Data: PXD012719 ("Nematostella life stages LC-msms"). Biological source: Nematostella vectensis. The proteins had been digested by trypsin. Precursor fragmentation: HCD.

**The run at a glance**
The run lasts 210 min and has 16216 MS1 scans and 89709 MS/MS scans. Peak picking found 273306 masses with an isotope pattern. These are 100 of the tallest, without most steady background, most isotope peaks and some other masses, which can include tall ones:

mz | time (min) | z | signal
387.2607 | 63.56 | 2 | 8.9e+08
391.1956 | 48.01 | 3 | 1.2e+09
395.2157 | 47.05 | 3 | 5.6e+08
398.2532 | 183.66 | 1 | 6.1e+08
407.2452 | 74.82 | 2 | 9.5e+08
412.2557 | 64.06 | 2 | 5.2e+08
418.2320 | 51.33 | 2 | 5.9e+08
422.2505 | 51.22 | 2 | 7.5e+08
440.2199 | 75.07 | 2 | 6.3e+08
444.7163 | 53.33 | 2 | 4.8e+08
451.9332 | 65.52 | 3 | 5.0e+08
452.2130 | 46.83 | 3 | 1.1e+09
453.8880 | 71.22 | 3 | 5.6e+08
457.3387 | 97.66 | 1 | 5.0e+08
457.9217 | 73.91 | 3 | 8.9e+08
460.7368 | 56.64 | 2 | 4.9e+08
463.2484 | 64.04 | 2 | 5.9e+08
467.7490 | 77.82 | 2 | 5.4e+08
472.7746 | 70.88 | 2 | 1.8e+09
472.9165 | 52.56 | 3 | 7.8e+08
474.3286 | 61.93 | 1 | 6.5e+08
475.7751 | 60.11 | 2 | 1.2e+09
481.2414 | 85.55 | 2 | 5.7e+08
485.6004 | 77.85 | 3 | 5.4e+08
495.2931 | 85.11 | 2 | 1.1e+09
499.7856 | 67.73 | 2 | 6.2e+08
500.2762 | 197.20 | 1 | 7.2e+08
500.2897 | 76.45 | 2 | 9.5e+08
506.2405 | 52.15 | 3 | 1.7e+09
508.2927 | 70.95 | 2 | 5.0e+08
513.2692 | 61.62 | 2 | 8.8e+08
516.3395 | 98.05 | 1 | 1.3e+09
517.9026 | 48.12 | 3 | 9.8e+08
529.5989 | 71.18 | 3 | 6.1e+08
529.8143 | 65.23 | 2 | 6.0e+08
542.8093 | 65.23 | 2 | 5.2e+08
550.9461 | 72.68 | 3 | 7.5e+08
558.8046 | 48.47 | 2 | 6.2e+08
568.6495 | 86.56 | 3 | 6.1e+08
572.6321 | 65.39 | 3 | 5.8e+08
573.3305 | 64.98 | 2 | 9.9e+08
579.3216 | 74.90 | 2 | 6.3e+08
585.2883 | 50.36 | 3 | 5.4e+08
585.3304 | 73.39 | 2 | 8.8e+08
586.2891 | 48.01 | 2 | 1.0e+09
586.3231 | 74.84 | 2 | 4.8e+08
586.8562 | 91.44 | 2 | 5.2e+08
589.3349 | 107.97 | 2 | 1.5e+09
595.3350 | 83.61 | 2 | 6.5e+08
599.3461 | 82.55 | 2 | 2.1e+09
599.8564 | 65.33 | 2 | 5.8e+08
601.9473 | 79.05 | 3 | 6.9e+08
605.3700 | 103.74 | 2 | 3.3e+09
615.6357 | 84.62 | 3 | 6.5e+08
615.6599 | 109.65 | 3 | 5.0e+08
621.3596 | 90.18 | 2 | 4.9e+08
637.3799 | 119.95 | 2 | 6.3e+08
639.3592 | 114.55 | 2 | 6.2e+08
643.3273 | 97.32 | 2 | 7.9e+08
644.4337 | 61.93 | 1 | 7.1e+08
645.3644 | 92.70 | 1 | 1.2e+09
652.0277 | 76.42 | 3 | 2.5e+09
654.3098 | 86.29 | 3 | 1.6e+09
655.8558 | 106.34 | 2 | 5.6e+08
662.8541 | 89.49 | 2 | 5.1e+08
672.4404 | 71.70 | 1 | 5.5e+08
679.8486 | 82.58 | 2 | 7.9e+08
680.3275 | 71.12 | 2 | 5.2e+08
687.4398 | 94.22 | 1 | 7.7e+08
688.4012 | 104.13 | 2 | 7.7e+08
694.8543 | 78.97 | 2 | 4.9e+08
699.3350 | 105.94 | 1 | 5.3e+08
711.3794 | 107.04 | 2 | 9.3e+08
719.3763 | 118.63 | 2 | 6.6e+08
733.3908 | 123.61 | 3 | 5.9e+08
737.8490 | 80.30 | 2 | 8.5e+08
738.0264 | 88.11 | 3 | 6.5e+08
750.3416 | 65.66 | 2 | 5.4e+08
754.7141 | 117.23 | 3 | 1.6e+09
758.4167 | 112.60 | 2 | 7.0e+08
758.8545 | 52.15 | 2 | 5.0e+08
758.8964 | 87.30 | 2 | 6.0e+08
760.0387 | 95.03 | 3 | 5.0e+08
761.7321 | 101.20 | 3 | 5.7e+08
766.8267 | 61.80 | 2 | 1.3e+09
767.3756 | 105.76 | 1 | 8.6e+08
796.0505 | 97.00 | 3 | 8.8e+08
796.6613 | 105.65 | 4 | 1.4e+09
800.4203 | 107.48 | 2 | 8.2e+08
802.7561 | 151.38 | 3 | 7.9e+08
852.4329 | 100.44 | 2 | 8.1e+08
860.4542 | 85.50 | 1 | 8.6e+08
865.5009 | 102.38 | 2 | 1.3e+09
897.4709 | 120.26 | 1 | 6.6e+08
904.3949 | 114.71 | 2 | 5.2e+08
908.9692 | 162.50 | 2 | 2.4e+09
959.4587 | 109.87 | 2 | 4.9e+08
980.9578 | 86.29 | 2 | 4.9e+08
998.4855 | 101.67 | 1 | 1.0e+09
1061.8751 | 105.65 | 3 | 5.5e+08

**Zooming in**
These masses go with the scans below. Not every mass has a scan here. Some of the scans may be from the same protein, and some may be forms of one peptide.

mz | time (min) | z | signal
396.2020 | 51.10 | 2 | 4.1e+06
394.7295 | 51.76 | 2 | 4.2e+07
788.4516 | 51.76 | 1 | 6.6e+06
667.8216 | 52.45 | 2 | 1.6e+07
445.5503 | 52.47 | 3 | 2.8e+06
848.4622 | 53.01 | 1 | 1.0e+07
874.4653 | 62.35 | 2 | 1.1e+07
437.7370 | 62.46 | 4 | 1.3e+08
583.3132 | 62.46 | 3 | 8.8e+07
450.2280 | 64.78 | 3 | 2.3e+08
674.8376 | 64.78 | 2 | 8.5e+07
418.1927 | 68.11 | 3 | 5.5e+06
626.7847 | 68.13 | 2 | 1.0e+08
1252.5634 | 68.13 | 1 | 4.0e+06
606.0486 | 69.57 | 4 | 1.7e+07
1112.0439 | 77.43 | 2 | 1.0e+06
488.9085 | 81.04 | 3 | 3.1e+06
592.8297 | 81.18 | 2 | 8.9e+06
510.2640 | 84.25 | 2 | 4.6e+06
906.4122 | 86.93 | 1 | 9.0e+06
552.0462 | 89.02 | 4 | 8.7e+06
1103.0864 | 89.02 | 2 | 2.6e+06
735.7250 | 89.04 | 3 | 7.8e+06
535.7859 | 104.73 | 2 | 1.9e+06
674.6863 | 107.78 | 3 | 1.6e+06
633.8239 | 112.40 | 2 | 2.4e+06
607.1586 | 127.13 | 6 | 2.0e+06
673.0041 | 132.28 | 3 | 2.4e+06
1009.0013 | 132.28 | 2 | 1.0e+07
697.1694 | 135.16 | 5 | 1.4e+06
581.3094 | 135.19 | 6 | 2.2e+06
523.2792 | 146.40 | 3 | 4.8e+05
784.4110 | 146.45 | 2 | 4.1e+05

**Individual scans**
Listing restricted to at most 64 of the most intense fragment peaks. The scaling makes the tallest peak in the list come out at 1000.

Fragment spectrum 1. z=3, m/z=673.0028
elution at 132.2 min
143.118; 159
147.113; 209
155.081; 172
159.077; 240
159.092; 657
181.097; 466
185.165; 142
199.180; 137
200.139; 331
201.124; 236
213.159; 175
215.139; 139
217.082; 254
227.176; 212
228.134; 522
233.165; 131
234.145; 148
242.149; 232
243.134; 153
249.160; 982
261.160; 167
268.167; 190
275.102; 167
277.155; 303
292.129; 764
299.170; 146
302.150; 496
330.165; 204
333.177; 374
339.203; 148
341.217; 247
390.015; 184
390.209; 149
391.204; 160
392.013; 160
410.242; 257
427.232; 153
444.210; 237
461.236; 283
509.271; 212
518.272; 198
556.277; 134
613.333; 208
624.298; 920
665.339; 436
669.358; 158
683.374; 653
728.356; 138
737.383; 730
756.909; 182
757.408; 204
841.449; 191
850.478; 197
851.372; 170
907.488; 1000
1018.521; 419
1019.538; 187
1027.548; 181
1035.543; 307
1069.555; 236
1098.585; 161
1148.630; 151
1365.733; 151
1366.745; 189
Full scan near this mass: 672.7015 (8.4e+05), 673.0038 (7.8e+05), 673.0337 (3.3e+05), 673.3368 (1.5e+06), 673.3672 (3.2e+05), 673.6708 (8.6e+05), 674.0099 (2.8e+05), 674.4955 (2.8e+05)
Leading candidate: GTMSYSELLQGLLYQGEK
Est. probability: 0.99
Also possible: none
Protein: Uncharacterized protein (NEMVEDRAFT_v1g241481, A7RY46)
Fragment annotation:
- y1, 147.11
- y3, 333.18
- y4, 461.24
- y5, 624.30
- y6, 737.38
- y8, 907.49
- y9, 1035.54
- y9²⁺, 518.27
- y10, 1148.63
- b2, 159.08
- y4-NH3, 444.21
- y9-NH3, 1018.52
- y9-H2O²⁺, 509.27
- LQG internal, 299.17
- SEL internal, 330.17

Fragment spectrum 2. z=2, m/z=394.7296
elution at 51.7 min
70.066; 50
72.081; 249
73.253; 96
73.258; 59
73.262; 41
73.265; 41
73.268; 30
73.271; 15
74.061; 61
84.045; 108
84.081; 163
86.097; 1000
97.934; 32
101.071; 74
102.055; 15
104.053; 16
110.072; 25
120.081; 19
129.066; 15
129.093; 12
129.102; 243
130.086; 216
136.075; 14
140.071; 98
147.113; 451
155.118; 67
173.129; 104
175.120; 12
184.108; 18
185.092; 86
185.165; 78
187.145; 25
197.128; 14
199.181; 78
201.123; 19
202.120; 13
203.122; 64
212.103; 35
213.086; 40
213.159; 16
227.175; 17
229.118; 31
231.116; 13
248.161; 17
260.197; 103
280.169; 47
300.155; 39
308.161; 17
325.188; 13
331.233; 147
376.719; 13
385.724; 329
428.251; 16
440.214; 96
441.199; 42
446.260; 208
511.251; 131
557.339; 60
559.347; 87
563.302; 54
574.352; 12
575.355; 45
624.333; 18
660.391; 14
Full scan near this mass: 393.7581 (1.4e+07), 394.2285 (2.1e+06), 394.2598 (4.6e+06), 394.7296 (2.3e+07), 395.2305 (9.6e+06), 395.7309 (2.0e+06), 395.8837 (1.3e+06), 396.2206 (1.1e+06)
Leading candidate: QTLDALK
Est. probability: 0.99
Also possible: none
Protein: Protein kinase domain-containing protein (NEMVEDRAFT_v1g205307, A7S1E1)
Fragment annotation:
- y1, 147.11
- y2, 260.20
- y3, 331.23
- y4, 446.26
- y5, 559.35
- y6, 660.39
- y1-H2O, 129.10
- y1-NH3, 130.09
- y4-H2O, 428.25
- b2-H2O, 212.10
- b2-NH3, 213.09
- b3-H2O, 325.19
- b4-H2O, 440.21
- b4-NH3, 441.20
- b5-H2O, 511.25
- b6-H2O, 624.33
- a1, 101.07
- a2, 202.12
- p-H2O²⁺, 385.72
- LD-CO internal, 201.12
- LD internal, 229.12
- LDA internal, 300.16
- T immonium, 74.06
- Q-NH3 immonium, 84.05
- K-NH3 immonium, 84.08
- L/I immonium, 86.10

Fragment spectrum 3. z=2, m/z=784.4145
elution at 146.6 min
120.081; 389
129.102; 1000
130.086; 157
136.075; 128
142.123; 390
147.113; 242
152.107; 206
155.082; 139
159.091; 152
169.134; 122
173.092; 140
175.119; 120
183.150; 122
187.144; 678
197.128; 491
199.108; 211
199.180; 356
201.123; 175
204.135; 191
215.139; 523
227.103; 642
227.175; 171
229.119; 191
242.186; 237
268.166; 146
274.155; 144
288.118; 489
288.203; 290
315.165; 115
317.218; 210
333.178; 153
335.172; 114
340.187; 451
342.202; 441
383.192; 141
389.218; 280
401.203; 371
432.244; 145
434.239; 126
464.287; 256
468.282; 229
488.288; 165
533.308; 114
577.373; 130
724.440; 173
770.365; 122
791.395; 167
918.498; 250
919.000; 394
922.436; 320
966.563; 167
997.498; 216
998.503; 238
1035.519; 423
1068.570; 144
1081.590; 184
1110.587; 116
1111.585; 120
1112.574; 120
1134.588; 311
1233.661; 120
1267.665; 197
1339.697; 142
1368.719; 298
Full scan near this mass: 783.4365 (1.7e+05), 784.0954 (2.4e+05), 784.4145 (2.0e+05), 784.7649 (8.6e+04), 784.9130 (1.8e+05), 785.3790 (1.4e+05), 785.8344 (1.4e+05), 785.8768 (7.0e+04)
Leading candidate: K[+43.0058]YVVIMMDIVEGK
Est. probability: 0.70
Also possible: [+43.0058]-KYVVIMMDIVEGK [0.15]
The fragments leave the site open.
Protein: Protein kinase domain-containing protein (NEMVEDRAFT_v1g205307, A7S1E1)
Fragment annotation for the first candidate:
- y1, 147.11
- y2, 204.14
- y3, 333.18
- y4, 432.24
- y7, 791.40
- y8, 922.44
- y9, 1035.52
- y10, 1134.59
- y11, 1233.66
- b2, 335.17
- b3, 434.24
- b4, 533.31
- b6²⁺, 389.22
- y1-H2O, 129.10
- y1-NH3, 130.09
- y3-H2O, 315.17
- Y immonium, 136.08

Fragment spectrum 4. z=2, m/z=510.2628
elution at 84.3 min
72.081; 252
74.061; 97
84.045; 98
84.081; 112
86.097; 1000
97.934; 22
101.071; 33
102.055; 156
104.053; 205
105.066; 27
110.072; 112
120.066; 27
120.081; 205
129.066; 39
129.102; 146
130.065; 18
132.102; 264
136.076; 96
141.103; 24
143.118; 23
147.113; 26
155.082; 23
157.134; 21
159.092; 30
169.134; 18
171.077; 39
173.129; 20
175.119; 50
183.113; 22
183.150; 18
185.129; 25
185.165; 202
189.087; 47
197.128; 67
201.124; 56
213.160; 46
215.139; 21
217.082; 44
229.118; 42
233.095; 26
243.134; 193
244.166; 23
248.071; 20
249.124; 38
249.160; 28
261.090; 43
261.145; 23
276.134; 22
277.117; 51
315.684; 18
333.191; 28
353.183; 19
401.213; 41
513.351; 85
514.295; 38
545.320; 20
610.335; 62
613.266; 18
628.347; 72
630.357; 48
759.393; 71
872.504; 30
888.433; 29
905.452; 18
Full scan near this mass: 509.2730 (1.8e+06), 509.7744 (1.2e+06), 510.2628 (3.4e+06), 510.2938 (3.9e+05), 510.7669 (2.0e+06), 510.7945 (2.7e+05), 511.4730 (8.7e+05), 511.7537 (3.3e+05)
Leading candidate: KFGPPTMEL
Est. probability: 0.95
Also possible: none
Protein: Protein kinase domain-containing protein (NEMVEDRAFT_v1g205307, A7S1E1)
Fragment annotation:
- y1, 132.10
- y2, 261.15
- b3, 333.19
- b6, 628.35
- b7, 759.39
- b8, 888.43
- y2-H2O, 243.13
- b6-H2O, 610.34
- GP internal, 155.08
- TM internal, 233.10
- ME internal, 261.09
- GPPT internal, 353.18
- T immonium, 74.06
- E-H2O immonium, 84.05
- K-NH3 immonium, 84.08
- L/I immonium, 86.10
- E immonium, 102.06
- M immonium, 104.05
- F immonium, 120.08

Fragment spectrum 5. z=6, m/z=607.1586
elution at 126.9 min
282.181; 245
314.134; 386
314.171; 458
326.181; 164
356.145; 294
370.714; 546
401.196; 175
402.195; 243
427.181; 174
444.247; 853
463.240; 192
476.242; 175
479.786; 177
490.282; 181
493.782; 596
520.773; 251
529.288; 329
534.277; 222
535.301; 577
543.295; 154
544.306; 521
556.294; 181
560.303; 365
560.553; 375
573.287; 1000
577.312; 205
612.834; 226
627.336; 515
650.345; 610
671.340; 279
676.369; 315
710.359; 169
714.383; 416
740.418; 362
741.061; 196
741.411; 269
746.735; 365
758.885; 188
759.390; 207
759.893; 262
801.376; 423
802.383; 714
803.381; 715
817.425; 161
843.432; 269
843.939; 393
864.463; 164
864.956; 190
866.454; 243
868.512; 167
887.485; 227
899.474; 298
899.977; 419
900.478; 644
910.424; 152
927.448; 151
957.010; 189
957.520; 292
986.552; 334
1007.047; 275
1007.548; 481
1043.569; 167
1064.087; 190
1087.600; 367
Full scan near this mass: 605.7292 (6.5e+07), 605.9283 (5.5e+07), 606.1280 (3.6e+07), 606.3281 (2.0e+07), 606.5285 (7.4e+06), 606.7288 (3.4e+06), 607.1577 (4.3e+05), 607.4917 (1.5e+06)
Leading candidate: RGYLHIFVTPDTPNSVVRDFVALLQQHAHGLH
Est. probability: 0.99
Also possible: none
Protein: Uncharacterized protein (NEMVEDRAFT_v1g241481, A7RY46)
Fragment annotation:
- y3, 326.18
- y4, 463.24
- y5, 534.28
- y6, 671.34
- y8, 927.45
- y9²⁺, 520.77
- y10²⁺, 577.31
- y11²⁺, 612.83
- y18³⁺, 676.37
- y19³⁺, 714.38
- y20³⁺, 746.74
- b4, 490.28
- b5, 627.34
- b5²⁺, 314.17
- b6, 740.42
- b6²⁺, 370.71
- b7, 887.49
- b7²⁺, 444.25
- b8, 986.55
- b8²⁺, 493.78
- b9, 1087.60
- b9²⁺, 544.31
- b11²⁺, 650.35
- b16²⁺, 899.47
- y8-NH3, 910.42
- b9-H2O²⁺, 535.30
- TPD internal, 314.13
- b16²⁺+i, 899.98
- b16²⁺+2i, 900.48

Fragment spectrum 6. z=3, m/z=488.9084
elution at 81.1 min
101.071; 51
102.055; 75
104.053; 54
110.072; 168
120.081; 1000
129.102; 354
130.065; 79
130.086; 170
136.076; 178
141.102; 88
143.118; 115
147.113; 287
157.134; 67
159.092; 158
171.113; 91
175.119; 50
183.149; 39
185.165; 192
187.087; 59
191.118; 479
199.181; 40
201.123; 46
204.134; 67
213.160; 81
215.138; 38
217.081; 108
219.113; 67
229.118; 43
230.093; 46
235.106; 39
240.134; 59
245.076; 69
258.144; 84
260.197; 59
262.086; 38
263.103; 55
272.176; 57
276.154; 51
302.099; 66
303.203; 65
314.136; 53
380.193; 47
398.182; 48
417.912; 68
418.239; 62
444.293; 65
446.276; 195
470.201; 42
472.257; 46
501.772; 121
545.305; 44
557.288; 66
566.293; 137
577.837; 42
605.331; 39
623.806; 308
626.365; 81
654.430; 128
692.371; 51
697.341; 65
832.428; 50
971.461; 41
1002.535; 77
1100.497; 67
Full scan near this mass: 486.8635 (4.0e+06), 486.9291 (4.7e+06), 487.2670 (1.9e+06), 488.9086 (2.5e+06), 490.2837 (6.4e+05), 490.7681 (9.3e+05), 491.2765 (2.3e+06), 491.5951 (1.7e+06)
Leading candidate: AFDEGLDRVWEK
Est. probability: 0.99
Also possible: none
Protein: Complex III subunit 9 (NEMVEDRAFT_v1g239291, A7RM48)
Fragment annotation:
- y1, 147.11
- y2, 276.15
- y6, 832.43
- y8, 1002.54
- y8²⁺, 501.77
- y9²⁺, 566.29
- y10²⁺, 623.81
- y11²⁺, 697.34
- b2, 219.11
- y1-H2O, 129.10
- y1-NH3, 130.09
- y2-H2O, 258.14
- y9-H2O²⁺, 557.29
- a2, 191.12
- GL-CO internal, 143.12
- GL internal, 171.11
- LD-CO internal, 201.12
- DE-CO internal, 217.08
- LD internal, 229.12
- FD-CO internal, 235.11
- DE internal, 245.08
- FD internal, 263.10
- DEG internal, 302.10
- E immonium, 102.06
- F immonium, 120.08
- W immonium, 159.09

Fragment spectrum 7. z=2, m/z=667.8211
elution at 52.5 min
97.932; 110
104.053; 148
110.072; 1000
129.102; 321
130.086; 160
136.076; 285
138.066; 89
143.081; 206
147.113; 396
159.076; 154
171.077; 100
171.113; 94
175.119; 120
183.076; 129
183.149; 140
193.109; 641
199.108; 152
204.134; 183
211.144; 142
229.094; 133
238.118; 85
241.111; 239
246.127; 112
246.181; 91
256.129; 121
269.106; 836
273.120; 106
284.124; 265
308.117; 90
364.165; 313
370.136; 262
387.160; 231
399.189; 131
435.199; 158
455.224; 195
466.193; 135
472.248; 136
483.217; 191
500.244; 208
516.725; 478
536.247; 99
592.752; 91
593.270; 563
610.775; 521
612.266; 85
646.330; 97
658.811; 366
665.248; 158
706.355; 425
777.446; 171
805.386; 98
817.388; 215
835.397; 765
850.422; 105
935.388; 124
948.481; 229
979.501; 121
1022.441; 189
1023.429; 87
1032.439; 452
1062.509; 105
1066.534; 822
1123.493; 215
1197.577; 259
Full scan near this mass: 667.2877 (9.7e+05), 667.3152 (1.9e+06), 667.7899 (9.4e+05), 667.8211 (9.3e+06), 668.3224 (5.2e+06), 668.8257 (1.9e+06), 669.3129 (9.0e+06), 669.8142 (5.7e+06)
Leading candidate: HMSSDSLLSTTR
Est. probability: 0.90
Also possible: none
Protein: Uncharacterized protein (NEMVEDRAFT_v1g241481, A7RY46)
Fragment annotation:
- y1, 175.12
- y7, 777.45
- y9, 979.50
- y10, 1066.53
- y11, 1197.58
- b2, 269.11
- a2, 241.11
- p-H2O²⁺, 658.81
- M immonium, 104.05
- H immonium, 110.07

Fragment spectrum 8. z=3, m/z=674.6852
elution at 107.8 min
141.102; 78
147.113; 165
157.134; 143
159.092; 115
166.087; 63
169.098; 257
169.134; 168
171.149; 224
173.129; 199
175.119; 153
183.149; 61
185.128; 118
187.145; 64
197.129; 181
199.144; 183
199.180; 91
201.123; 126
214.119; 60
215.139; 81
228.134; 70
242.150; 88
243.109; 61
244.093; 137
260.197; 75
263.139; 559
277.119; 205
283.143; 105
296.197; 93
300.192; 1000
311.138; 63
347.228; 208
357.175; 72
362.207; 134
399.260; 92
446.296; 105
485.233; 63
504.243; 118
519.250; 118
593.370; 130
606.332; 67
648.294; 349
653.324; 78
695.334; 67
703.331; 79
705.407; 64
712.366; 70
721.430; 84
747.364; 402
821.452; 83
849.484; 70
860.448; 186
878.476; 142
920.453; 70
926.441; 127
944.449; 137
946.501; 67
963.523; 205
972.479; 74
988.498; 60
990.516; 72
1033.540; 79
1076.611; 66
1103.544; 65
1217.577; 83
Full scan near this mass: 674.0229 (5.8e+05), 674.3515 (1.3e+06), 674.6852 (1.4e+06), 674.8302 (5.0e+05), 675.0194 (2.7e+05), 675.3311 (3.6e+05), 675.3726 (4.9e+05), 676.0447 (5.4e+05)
Leading candidate: LAGDQLNMTINQQFVSLK selected as M+2
Est. probability: 0.80
Also possible: LAGDQLN[+0.9840]MTINQQFVSLK selected as M+1 [0.10]
A deamidated peptide is hard to tell from a heavier isotope of the unmodified one.
Protein: Uncharacterized protein (NEMVEDRAFT_v1g241481, A7RY46)
Fragment annotation for the first candidate:
- y1, 147.11
- y2, 260.20
- y3, 347.23
- y4, 446.30
- y5, 593.37
- y6, 721.43
- y7, 849.48
- y8, 963.52
- y9, 1076.61
- b2, 185.13
- b3, 242.15
- b4, 357.18
- b5, 485.23
- b7, 712.37
- b9, 944.45
- y4-NH3²⁺, 215.14
- y8-NH3, 946.50
- b7-NH3, 695.33
- b9-H2O, 926.44
- a2, 157.13
- AGD internal, 244.09
- VSL internal, 300.19

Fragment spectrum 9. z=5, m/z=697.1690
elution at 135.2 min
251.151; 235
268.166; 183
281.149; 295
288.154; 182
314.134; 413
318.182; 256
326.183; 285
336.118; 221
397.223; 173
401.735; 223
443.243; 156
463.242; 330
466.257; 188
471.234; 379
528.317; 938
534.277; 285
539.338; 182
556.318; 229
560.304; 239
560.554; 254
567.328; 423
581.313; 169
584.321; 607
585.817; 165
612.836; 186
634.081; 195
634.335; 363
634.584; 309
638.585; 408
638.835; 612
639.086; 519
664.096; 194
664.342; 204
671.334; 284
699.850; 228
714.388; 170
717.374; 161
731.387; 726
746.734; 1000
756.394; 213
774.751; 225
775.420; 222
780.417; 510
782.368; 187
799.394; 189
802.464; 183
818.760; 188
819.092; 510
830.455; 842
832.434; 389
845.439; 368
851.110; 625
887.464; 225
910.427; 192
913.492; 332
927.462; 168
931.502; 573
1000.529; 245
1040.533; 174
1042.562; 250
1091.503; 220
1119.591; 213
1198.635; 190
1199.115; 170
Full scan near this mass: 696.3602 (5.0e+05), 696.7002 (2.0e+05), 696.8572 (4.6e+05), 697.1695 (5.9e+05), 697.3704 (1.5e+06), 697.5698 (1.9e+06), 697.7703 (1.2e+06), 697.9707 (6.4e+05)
Relative to scan 5, this peptide measures about 156.10 Da lighter. Shared peaks include scan 5's y3, y4, y5, y6, y8, y11²⁺, y19³⁺ and y20³⁺. Shifted by that mass: scan 5's b5 to 471.23 (b4 here), b6 to 584.32 (b5 here), b7 to 731.39 (b6 here), b8 to 830.46 (b7 here), b9 to 931.50 (b8 here).
Leading candidate: GYLHIFVTPDTPNSVVRDFVALLQQHAHGLH
Est. probability: 0.99
Also possible: none
Protein: Uncharacterized protein (NEMVEDRAFT_v1g241481, A7RY46)
Fragment annotation:
- y3, 326.18
- y4, 463.24
- y5, 534.28
- y6, 671.33
- y7, 799.39
- y8, 927.46
- y9, 1040.53
- y11²⁺, 612.84
- y15³⁺, 581.31
- y19³⁺, 714.39
- y20²⁺, 1119.59
- y20³⁺, 746.73
- y21³⁺, 780.42
- y22³⁺, 818.76
- y23³⁺, 851.11
- b4, 471.23
- b5, 584.32
- b6, 731.39
- b7, 830.46
- b8, 931.50
- b8²⁺, 466.26
- y2-H2O, 251.15
- y7-NH3, 782.37
- y8-NH3, 910.43
- b8-H2O, 913.49
- a4, 443.24
- a7, 802.46
- TPD internal, 314.13
- FVA internal, 318.18
- y22³⁺+i, 819.09

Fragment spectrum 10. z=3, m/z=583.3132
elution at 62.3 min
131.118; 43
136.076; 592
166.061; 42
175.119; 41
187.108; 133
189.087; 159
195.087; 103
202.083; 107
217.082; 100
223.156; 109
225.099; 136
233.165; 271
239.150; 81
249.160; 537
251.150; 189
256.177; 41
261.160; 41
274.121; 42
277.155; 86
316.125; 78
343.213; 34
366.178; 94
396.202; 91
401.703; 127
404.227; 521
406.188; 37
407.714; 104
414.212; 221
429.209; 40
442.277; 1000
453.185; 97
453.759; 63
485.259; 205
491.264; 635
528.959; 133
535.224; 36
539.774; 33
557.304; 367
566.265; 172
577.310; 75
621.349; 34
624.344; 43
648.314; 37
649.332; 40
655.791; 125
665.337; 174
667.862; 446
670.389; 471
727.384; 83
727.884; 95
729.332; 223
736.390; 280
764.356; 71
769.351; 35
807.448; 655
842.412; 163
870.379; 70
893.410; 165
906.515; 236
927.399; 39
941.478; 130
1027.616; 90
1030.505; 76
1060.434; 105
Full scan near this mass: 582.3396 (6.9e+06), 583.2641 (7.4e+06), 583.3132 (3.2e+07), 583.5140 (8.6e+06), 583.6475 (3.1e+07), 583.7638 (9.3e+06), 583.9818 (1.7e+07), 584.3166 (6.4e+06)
Leading candidate: YLHSNNIVHLDVRPA
Est. probability: 0.99
Also possible: none
Protein: Protein kinase domain-containing protein (NEMVEDRAFT_v1g205307, A7S1E1)
Fragment annotation:
- y2, 187.11
- y4, 442.28
- y5, 557.30
- y6, 670.39
- y7, 807.45
- y7²⁺, 404.23
- y8, 906.52
- y8²⁺, 453.76
- y11²⁺, 624.34
- y12²⁺, 667.86
- y13²⁺, 736.39
- y13³⁺, 491.26
- y14³⁺, 528.96
- b2, 277.16
- b3, 414.21
- b6, 729.33
- b7, 842.41
- b8, 941.48
- b9²⁺, 539.77
- y13-H2O²⁺, 727.38
- y13-NH3²⁺, 727.88
- b3-H2O, 396.20
- a2, 249.16
- p-H2O³⁺, 577.31
- SN internal, 202.08
- LH-CO internal, 223.16
- HS internal, 225.10
- LH internal, 251.15
- VR internal, 256.18
- SNN internal, 316.13
- HLD internal, 366.18
- SNNI internal, 429.21
- HSNN internal, 453.19
- Y immonium, 136.08

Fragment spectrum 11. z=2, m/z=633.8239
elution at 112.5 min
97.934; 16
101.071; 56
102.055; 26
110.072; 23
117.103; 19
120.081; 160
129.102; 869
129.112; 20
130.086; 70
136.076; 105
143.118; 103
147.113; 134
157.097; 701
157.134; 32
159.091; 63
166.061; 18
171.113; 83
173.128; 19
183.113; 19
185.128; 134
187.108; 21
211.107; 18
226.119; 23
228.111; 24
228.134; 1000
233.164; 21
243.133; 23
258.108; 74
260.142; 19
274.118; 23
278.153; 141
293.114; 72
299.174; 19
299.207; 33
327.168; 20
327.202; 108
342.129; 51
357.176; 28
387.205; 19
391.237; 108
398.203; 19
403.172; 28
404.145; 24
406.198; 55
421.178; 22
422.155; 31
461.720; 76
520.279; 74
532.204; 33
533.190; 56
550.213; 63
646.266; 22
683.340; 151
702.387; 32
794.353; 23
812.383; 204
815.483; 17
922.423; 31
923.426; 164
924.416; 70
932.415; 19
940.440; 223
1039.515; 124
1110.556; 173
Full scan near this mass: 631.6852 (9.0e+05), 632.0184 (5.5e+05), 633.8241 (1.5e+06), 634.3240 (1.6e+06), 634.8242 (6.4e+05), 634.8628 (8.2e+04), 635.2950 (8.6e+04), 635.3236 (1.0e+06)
Leading candidate: [+43.0058]-IAVQEYEIMK
Est. probability: 0.85
Also possible: none
Protein: Protein kinase domain-containing protein (NEMVEDRAFT_v1g205307, A7S1E1)
Fragment annotation:
- y1, 147.11
- y2, 278.15
- y3, 391.24
- y4, 520.28
- y5, 683.34
- y6, 812.38
- y7, 940.44
- y8, 1039.52
- y9, 1110.56
- b1, 157.10
- b2, 228.13
- b3, 327.20
- y1-NH3, 130.09
- y2-H2O, 260.14
- y7-H2O, 922.42
- y7-NH3, 923.43
- y7-H2O²⁺, 461.72
- a1, 129.10
- a3, 299.21
- AV-CO internal, 143.12
- AV internal, 171.11
- EI internal, 243.13
- QE internal, 258.11
- EY internal, 293.11
- AVQ internal, 299.17
- VQE internal, 357.18
- EYE-H2O internal, 404.15
- YEI internal, 406.20
- EYE internal, 422.16
- QEYE internal, 550.21
- Q immonium, 101.07
- E immonium, 102.06
- Y immonium, 136.08

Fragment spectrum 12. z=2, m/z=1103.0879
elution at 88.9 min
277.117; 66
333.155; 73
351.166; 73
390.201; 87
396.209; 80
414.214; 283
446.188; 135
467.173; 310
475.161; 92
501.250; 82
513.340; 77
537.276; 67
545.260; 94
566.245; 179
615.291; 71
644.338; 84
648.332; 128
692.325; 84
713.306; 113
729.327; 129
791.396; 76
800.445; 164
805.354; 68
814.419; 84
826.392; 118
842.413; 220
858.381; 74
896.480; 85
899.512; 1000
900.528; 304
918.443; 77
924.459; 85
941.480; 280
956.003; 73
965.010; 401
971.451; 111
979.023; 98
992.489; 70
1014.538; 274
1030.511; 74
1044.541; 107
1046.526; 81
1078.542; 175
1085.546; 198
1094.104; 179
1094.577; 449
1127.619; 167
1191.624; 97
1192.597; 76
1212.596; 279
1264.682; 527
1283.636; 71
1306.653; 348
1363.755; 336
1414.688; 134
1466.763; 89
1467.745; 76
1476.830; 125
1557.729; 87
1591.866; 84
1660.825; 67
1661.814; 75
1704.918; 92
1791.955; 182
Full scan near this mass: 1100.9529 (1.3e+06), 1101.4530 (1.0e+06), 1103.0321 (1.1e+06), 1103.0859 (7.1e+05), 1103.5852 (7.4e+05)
Compared with scan 10, the neutral mass is about 457.24 Da heavier. The peaks in common include scan 10's b3, b6, b7 and b8. Shifted by that mass: that scan's y2 to 644.34 (y6 here), y4 to 899.51 (y8 here), y5 to 1014.54 (y9 here), y6 to 1127.62 (y10 here), y7 to 1264.68 (y11 here).
Leading candidate: YLHSNNIVHLDVRPANLMV
Est. probability: 0.99
Also possible: none
Protein: Protein kinase domain-containing protein (NEMVEDRAFT_v1g205307, A7S1E1)
Fragment annotation:
- y6, 644.34
- y7, 800.45
- y8, 899.51
- y9, 1014.54
- y10, 1127.62
- y11, 1264.68
- y12, 1363.76
- y13, 1476.83
- y15, 1704.92
- y16, 1791.96
- y16²⁺, 896.48
- y17²⁺, 965.01
- b3, 414.21
- b4, 501.25
- b5, 615.29
- b6, 729.33
- b7, 842.41
- b8, 941.48
- b9, 1078.54
- b10, 1191.62
- b11, 1306.65
- b17²⁺, 979.02
- b18²⁺, 1044.54
- y17-H2O²⁺, 956.00
- b3-H2O, 396.21
- b8-NH3, 924.46
- a7, 814.42
- p-NH3²⁺, 1094.58

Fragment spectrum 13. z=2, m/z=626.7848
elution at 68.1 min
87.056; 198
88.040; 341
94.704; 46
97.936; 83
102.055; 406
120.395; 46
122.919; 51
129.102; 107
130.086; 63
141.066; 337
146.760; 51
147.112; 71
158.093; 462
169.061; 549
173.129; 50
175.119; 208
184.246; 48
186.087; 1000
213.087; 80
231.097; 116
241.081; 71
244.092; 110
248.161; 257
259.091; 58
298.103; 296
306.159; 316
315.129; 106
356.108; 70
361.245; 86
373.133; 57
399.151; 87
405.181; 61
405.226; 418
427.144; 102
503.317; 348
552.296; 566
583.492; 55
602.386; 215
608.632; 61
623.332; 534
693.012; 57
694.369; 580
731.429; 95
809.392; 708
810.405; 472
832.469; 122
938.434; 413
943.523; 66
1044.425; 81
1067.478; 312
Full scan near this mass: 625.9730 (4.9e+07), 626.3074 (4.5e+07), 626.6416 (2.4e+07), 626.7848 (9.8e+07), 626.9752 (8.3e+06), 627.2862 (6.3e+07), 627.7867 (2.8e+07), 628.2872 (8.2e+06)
Leading candidate: ANEEDAAFVMR
Est. probability: 0.99
Also possible: none
Protein: Protein kinase domain-containing protein (NEMVEDRAFT_v1g205307, A7S1E1)
Fragment annotation:
- y1, 175.12
- y2, 306.16
- y3, 405.23
- y4, 552.30
- y5, 623.33
- y6, 694.37
- y7, 809.39
- y8, 938.43
- y9, 1067.48
- b2, 186.09
- b3, 315.13
- b2-NH3, 169.06
- b3-NH3, 298.10
- b4-NH3, 427.14
- a2, 158.09
- EE-CO internal, 231.10
- EE-H2O internal, 241.08
- NE internal, 244.09
- EE internal, 259.09
- NEE internal, 373.13
- N immonium, 87.06
- D immonium, 88.04
- E immonium, 102.06
Likely interfering peptide: NANDRADSAETEVAALTK, charge 3, m/z 625.97; its peaks: y1 147.11, y2 248.16, y3 361.25, y5 503.32, y6 602.39, y7 731.43

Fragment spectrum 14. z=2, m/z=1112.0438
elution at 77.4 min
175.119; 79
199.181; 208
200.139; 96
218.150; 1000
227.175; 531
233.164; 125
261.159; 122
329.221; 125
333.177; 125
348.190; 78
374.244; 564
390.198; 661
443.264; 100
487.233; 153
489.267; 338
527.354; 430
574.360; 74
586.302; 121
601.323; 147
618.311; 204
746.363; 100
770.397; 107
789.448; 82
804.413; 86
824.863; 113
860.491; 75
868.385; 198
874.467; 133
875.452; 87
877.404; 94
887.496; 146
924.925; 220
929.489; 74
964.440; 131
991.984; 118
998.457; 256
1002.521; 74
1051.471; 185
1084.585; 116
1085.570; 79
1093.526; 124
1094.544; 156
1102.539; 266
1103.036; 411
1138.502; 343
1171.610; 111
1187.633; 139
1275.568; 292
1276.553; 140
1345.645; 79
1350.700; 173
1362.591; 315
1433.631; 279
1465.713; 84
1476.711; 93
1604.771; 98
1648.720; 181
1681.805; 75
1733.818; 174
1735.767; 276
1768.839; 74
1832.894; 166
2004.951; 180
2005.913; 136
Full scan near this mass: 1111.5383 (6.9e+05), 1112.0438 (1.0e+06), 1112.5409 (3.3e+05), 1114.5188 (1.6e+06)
Leading candidate: LLFLSSQASHSSSMQEVGDAK selected as M+1
Est. probability: 0.99
Also possible: none
Protein: Uncharacterized protein (NEMVEDRAFT_v1g241481, A7RY46)
Fragment annotation:
- y2, 218.15
- y3, 333.18
- y4, 390.20
- y5, 489.27
- y6, 618.31
- y7, 746.36
- y8, 877.40
- y9, 964.44
- y10, 1051.47
- y11, 1138.50
- y12, 1275.57
- y13, 1362.59
- y14, 1433.63
- y16, 1648.72
- y16²⁺, 824.86
- y17, 1735.77
- y17²⁺, 868.39
- y18²⁺, 924.93
- y19²⁺, 998.46
- b2, 227.18
- b3, 374.24
- b5, 574.36
- b7, 789.45
- b8, 860.49
- b10, 1084.59
- b11, 1171.61
- b11²⁺, 586.30
- b14, 1476.71
- b15, 1604.77
- b16, 1733.82
- b17, 1832.89
- b19, 2004.95
- y2-H2O, 200.14
- a2, 199.18
- p-H2O²⁺, 1102.54
- p-NH3²⁺, 1103.04
- LF-CO internal, 233.16
- LF internal, 261.16
- FLS internal, 348.19

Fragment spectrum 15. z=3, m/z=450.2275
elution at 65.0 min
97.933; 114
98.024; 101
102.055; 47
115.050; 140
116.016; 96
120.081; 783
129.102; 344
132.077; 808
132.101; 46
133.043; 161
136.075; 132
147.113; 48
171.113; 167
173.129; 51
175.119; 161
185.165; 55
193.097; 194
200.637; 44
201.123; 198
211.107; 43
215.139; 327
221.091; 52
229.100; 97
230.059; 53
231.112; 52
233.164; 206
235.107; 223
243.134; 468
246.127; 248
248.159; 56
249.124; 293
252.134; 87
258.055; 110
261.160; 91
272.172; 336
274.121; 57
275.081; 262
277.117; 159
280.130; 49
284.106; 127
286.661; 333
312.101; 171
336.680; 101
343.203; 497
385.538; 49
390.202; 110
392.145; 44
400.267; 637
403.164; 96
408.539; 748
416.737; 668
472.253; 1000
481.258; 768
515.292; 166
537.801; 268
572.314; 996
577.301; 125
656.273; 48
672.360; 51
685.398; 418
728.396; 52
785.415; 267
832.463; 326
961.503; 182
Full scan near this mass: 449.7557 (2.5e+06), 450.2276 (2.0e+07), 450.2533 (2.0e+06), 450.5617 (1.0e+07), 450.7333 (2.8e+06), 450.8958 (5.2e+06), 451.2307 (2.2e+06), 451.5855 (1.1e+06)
Leading candidate: NC[+57.0215]LEFLGDKPR
Est. probability: 0.99
Also possible: none
Protein: Protein kinase domain-containing protein (NEMVEDRAFT_v1g205307, A7S1E1)
Fragment annotation:
- y1, 175.12
- y2, 272.17
- y3, 400.27
- y3²⁺, 200.64
- y4, 515.29
- y5, 572.31
- y5²⁺, 286.66
- y6, 685.40
- y6²⁺, 343.20
- y7, 832.46
- y7²⁺, 416.74
- y8, 961.50
- y8²⁺, 481.26
- y9²⁺, 537.80
- b2, 275.08
- y8-H2O²⁺, 472.25
- b2-NH3, 258.06
- LG internal, 171.11
- LE-CO internal, 215.14
- FL-CO internal, 233.16
- LE internal, 243.13
- C[+57.0215]L-CO internal, 246.13
- EF-CO internal, 249.12
- FL internal, 261.16
- C[+57.0215]L internal, 274.12
- EF internal, 277.12
- LEF internal, 390.20
- C[+57.0215]LE internal, 403.16
- E immonium, 102.06
- F immonium, 120.08
- C(cam) immonium, 133.04

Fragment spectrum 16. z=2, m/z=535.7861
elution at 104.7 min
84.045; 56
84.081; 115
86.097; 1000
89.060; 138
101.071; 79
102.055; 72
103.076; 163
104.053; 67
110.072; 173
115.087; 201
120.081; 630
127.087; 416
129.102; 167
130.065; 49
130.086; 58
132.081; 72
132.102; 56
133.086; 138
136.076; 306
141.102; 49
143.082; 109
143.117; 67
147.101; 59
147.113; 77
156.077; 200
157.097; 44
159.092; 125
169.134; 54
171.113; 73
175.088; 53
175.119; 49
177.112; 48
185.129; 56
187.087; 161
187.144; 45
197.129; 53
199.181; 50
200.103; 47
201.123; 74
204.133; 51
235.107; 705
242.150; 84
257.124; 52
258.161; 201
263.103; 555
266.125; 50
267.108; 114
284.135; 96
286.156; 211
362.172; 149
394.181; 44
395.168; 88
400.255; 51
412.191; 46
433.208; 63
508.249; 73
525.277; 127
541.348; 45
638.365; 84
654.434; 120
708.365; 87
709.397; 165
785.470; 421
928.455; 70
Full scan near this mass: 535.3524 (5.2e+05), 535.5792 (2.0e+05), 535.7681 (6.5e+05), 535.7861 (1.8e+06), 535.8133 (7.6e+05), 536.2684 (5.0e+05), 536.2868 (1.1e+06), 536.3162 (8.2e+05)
Leading candidate: DFVALLQQH
Est. probability: 0.99
Also possible: none
Protein: Uncharacterized protein (NEMVEDRAFT_v1g241481, A7RY46)
Fragment annotation:
- y1, 156.08
- y2, 284.14
- y3, 412.19
- y4, 525.28
- y5, 638.37
- y6, 709.40
- b2, 263.10
- b3, 362.17
- b4, 433.21
- y2-H2O, 266.13
- y2-NH3, 267.11
- y3-H2O, 394.18
- y3-NH3, 395.17
- y4-NH3, 508.25
- a2, 235.11
- VA-CO internal, 143.12
- VA internal, 171.11
- AL internal, 185.13
- LQ internal, 242.15
- QQ internal, 257.12
- Q-NH3 immonium, 84.05
- L/I immonium, 86.10
- Q immonium, 101.07
- H immonium, 110.07
- F immonium, 120.08

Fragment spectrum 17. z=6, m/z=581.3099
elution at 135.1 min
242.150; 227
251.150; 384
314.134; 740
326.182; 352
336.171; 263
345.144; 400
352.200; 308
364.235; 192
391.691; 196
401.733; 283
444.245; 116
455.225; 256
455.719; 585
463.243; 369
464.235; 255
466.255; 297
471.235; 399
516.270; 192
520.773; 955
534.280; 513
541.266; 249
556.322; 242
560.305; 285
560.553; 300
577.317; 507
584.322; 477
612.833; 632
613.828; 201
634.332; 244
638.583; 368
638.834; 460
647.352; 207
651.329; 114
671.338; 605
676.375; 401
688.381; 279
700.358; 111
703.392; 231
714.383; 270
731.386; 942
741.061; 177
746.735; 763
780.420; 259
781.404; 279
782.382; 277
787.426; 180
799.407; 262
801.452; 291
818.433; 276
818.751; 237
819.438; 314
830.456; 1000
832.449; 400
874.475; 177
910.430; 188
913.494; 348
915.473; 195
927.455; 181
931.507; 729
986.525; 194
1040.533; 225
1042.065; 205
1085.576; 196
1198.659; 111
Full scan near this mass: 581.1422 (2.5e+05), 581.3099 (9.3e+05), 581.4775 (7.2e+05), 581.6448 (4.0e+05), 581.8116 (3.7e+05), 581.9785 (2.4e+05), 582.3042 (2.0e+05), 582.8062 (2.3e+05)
Leading candidate: GYLHIFVTPDTPNSVVRDFVALLQQHAHGLH selected as M+1
Est. probability: 0.95
Also possible: none
Protein: Uncharacterized protein (NEMVEDRAFT_v1g241481, A7RY46)
Fragment annotation:
- y3, 326.18
- y4, 463.24
- y5, 534.28
- y6, 671.34
- y6²⁺, 336.17
- y7, 799.41
- y8, 927.46
- y8²⁺, 464.24
- y9, 1040.53
- y9²⁺, 520.77
- y10²⁺, 577.32
- y11²⁺, 612.83
- y17³⁺, 647.35
- y18³⁺, 676.38
- y19³⁺, 714.38
- y20³⁺, 746.74
- y21³⁺, 780.42
- y22³⁺, 818.75
- b4, 471.24
- b5, 584.32
- b6, 731.39
- b7, 830.46
- b8, 931.51
- b8²⁺, 466.26
- y2-H2O, 251.15
- y7-NH3, 782.38
- y7-NH3²⁺, 391.69
- y8-NH3, 910.43
- y8-NH3²⁺, 455.72
- b8-H2O, 913.49
- a5, 556.32
- a6, 703.39
- LQ internal, 242.15
- TPD internal, 314.13
- LHI internal, 364.24

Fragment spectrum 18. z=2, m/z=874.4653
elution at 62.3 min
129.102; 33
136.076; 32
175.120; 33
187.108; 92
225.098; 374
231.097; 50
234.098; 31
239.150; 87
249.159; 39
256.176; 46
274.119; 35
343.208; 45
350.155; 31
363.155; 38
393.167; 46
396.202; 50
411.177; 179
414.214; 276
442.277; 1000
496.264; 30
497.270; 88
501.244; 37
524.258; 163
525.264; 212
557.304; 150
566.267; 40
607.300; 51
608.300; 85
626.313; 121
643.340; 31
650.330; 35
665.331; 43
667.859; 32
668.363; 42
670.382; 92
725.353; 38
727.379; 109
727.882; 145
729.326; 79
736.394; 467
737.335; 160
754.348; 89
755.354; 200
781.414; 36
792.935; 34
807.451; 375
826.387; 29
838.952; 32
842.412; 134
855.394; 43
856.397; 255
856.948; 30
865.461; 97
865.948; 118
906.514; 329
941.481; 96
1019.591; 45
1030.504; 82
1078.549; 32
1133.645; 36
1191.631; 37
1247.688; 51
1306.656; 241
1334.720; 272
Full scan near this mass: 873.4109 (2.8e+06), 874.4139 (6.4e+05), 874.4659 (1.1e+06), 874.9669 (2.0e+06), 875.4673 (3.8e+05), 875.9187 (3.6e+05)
The same neutral mass as scan 10, at another charge and at about the same time. The peaks in common include that scan's y2, y4, y5, y6, y7, y8, y12²⁺ and y13²⁺.
Leading candidate: YLHSNNIVHLDVRPA
Est. probability: 0.99
Also possible: none
Protein: Protein kinase domain-containing protein (NEMVEDRAFT_v1g205307, A7S1E1)
Fragment annotation:
- y2, 187.11
- y3, 343.21
- y4, 442.28
- y5, 557.30
- y6, 670.38
- y7, 807.45
- y8, 906.51
- y9, 1019.59
- y10, 1133.65
- y11, 1247.69
- y12, 1334.72
- y12²⁺, 667.86
- y13²⁺, 736.39
- y14²⁺, 792.94
- b3, 414.21
- b4, 501.24
- b6, 729.33
- b7, 842.41
- b8, 941.48
- b9, 1078.55
- b10, 1191.63
- b11, 1306.66
- b13²⁺, 781.41
- y13-H2O²⁺, 727.38
- y13-NH3²⁺, 727.88
- b3-H2O, 396.20
- a2, 249.16
- p-H2O²⁺, 865.46
- p-NH3²⁺, 865.95
- HS internal, 225.10
- VR internal, 256.18
- Y immonium, 136.08
- y12²⁺+i, 668.36

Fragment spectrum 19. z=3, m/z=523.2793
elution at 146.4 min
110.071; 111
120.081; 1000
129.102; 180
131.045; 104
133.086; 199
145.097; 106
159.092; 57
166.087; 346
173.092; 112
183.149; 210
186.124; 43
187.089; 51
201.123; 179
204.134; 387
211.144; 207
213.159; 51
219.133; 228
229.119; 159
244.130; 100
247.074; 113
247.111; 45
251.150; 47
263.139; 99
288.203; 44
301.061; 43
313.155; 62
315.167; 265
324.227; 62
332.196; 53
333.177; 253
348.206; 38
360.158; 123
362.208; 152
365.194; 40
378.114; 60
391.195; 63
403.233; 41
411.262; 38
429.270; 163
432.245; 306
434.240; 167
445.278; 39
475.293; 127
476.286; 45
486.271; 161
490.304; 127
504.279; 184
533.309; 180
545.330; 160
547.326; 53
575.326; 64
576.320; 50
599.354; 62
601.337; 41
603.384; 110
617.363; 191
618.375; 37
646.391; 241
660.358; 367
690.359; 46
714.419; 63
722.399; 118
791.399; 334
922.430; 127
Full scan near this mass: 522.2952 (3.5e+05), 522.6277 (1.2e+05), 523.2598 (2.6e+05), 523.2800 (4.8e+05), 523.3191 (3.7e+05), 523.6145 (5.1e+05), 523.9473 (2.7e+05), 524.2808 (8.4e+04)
Leading candidate: [+43.0058]-KYVVIMMDIVEGK
Est. probability: 0.65
Also possible: K[+43.0058]YVVIMMDIVEGK [0.10]
The fragments leave the site open.
Protein: Protein kinase domain-containing protein (NEMVEDRAFT_v1g205307, A7S1E1), if the peptide is right
Fragment annotation for the first candidate:
- y2, 204.13
- y3, 333.18
- y4, 432.25
- y5, 545.33
- y6, 660.36
- y7, 791.40
- y8, 922.43
- b3, 434.24
- b4, 533.31
- b5, 646.39
- y1-H2O, 129.10
- y2-H2O, 186.12
- y3-H2O, 315.17
- y12-NH3²⁺, 690.36
- MDI internal, 360.16
- YVV internal, 362.21
- MMD internal, 378.11
- YVVI internal, 475.29

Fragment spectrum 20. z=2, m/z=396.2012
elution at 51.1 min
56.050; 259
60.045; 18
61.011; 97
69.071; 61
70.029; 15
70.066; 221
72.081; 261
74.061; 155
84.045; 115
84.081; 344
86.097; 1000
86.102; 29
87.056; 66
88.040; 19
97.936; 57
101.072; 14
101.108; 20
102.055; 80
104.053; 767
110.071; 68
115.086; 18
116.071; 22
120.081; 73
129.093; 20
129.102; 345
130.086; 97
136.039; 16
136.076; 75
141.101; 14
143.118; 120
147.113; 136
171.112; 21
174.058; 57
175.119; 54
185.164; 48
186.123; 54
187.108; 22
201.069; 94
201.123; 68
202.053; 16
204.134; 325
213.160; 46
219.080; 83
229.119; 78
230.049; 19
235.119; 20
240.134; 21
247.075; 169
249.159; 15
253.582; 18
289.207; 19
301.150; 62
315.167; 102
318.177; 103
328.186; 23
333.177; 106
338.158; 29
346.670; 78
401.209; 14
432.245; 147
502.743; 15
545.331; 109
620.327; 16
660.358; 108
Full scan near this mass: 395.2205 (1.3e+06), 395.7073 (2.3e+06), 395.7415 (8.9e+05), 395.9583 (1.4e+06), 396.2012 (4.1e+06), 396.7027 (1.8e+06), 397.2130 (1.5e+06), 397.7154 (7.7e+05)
Leading candidate: MDIVEGK
Est. probability: 0.98
Also possible: none
Protein: Protein kinase domain-containing protein (NEMVEDRAFT_v1g205307, A7S1E1)
Fragment annotation:
- y1, 147.11
- y2, 204.13
- y3, 333.18
- y4, 432.25
- y5, 545.33
- y6, 660.36
- b2, 247.08
- y1-H2O, 129.10
- y1-NH3, 130.09
- y2-H2O, 186.12
- y2-NH3, 187.11
- y3-H2O, 315.17
- a2, 219.08
- IV-CO internal, 185.16
- DI-CO internal, 201.12
- IV internal, 213.16
- DI internal, 229.12
- DIV internal, 328.19
- V immonium, 72.08
- E-H2O immonium, 84.05
- K-NH3 immonium, 84.08
- L/I immonium, 86.10
- D immonium, 88.04
- K immonium, 101.11
- E immonium, 102.06
- M immonium, 104.05

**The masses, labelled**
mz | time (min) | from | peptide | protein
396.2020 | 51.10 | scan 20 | MDIVEGK | Protein kinase domain-containing protein (A7S1E1)
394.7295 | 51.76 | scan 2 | QTLDALK | Protein kinase domain-containing protein (A7S1E1)
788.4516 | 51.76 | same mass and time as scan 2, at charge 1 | QTLDALK | Protein kinase domain-containing protein (A7S1E1)
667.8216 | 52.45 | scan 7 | HMSSDSLLSTTR | Uncharacterized protein (A7RY46)
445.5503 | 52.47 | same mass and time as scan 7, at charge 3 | HMSSDSLLSTTR | Uncharacterized protein (A7RY46)
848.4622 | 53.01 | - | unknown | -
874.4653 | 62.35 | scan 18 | YLHSNNIVHLDVRPA | Protein kinase domain-containing protein (A7S1E1)
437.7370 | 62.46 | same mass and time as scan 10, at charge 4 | YLHSNNIVHLDVRPA | Protein kinase domain-containing protein (A7S1E1)
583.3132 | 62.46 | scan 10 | YLHSNNIVHLDVRPA | Protein kinase domain-containing protein (A7S1E1)
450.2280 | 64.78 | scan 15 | NC[+57.0215]LEFLGDKPR | Protein kinase domain-containing protein (A7S1E1)
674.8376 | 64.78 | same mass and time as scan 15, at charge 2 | NC[+57.0215]LEFLGDKPR | Protein kinase domain-containing protein (A7S1E1)
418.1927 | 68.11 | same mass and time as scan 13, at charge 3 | ANEEDAAFVMR | Protein kinase domain-containing protein (A7S1E1)
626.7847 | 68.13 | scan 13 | ANEEDAAFVMR | Protein kinase domain-containing protein (A7S1E1)
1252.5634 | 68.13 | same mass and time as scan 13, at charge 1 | ANEEDAAFVMR | Protein kinase domain-containing protein (A7S1E1)
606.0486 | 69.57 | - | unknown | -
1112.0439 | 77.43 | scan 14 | LLFLSSQASHSSSMQEVGDAK selected as M+1 | Uncharacterized protein (A7RY46)
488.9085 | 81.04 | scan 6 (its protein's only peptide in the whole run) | AFDEGLDRVWEK | Complex III subunit 9 (A7RM48) (rests on one peptide)
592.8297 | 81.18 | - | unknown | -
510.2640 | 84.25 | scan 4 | KFGPPTMEL | Protein kinase domain-containing protein (A7S1E1)
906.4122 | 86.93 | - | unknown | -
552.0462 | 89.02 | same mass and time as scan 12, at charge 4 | YLHSNNIVHLDVRPANLMV | Protein kinase domain-containing protein (A7S1E1)
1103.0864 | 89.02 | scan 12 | YLHSNNIVHLDVRPANLMV | Protein kinase domain-containing protein (A7S1E1)
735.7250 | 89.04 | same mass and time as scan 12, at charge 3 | YLHSNNIVHLDVRPANLMV | Protein kinase domain-containing protein (A7S1E1)
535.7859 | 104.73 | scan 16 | DFVALLQQH | Uncharacterized protein (A7RY46)
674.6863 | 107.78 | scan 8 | LAGDQLNMTINQQFVSLK selected as M+2 (uncertain) | Uncharacterized protein (A7RY46)
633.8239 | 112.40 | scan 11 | [+43.0058]-IAVQEYEIMK | Protein kinase domain-containing protein (A7S1E1)
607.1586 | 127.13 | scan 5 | RGYLHIFVTPDTPNSVVRDFVALLQQHAHGLH | Uncharacterized protein (A7RY46)
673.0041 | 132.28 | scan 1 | GTMSYSELLQGLLYQGEK | Uncharacterized protein (A7RY46)
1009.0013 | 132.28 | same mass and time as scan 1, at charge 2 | GTMSYSELLQGLLYQGEK | Uncharacterized protein (A7RY46)
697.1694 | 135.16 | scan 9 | GYLHIFVTPDTPNSVVRDFVALLQQHAHGLH | Uncharacterized protein (A7RY46)
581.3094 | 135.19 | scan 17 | GYLHIFVTPDTPNSVVRDFVALLQQHAHGLH selected as M+1 | Uncharacterized protein (A7RY46)
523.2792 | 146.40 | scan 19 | [+43.0058]-KYVVIMMDIVEGK (uncertain) | Protein kinase domain-containing protein (A7S1E1), if the peptide is right
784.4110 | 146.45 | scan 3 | K[+43.0058]YVVIMMDIVEGK (site uncertain) | Protein kinase domain-containing protein (A7S1E1)

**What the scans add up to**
- Scans 1, 5, 7, 8, 9, 14, 16 and 17: 7 peptides of Uncharacterized protein (NEMVEDRAFT_v1g241481, A7RY46). These scans cover residues 45-92, 132-152 and 242-273 of its 273 residues.
- Scans 2, 3, 4, 10, 11, 12, 13, 15, 18 and 20: 9 peptides of Protein kinase domain-containing protein (NEMVEDRAFT_v1g205307, A7S1E1). These scans cover residues 10-18, 67-76 and 94-154 of its 198 residues. Scan 19 may belong here too.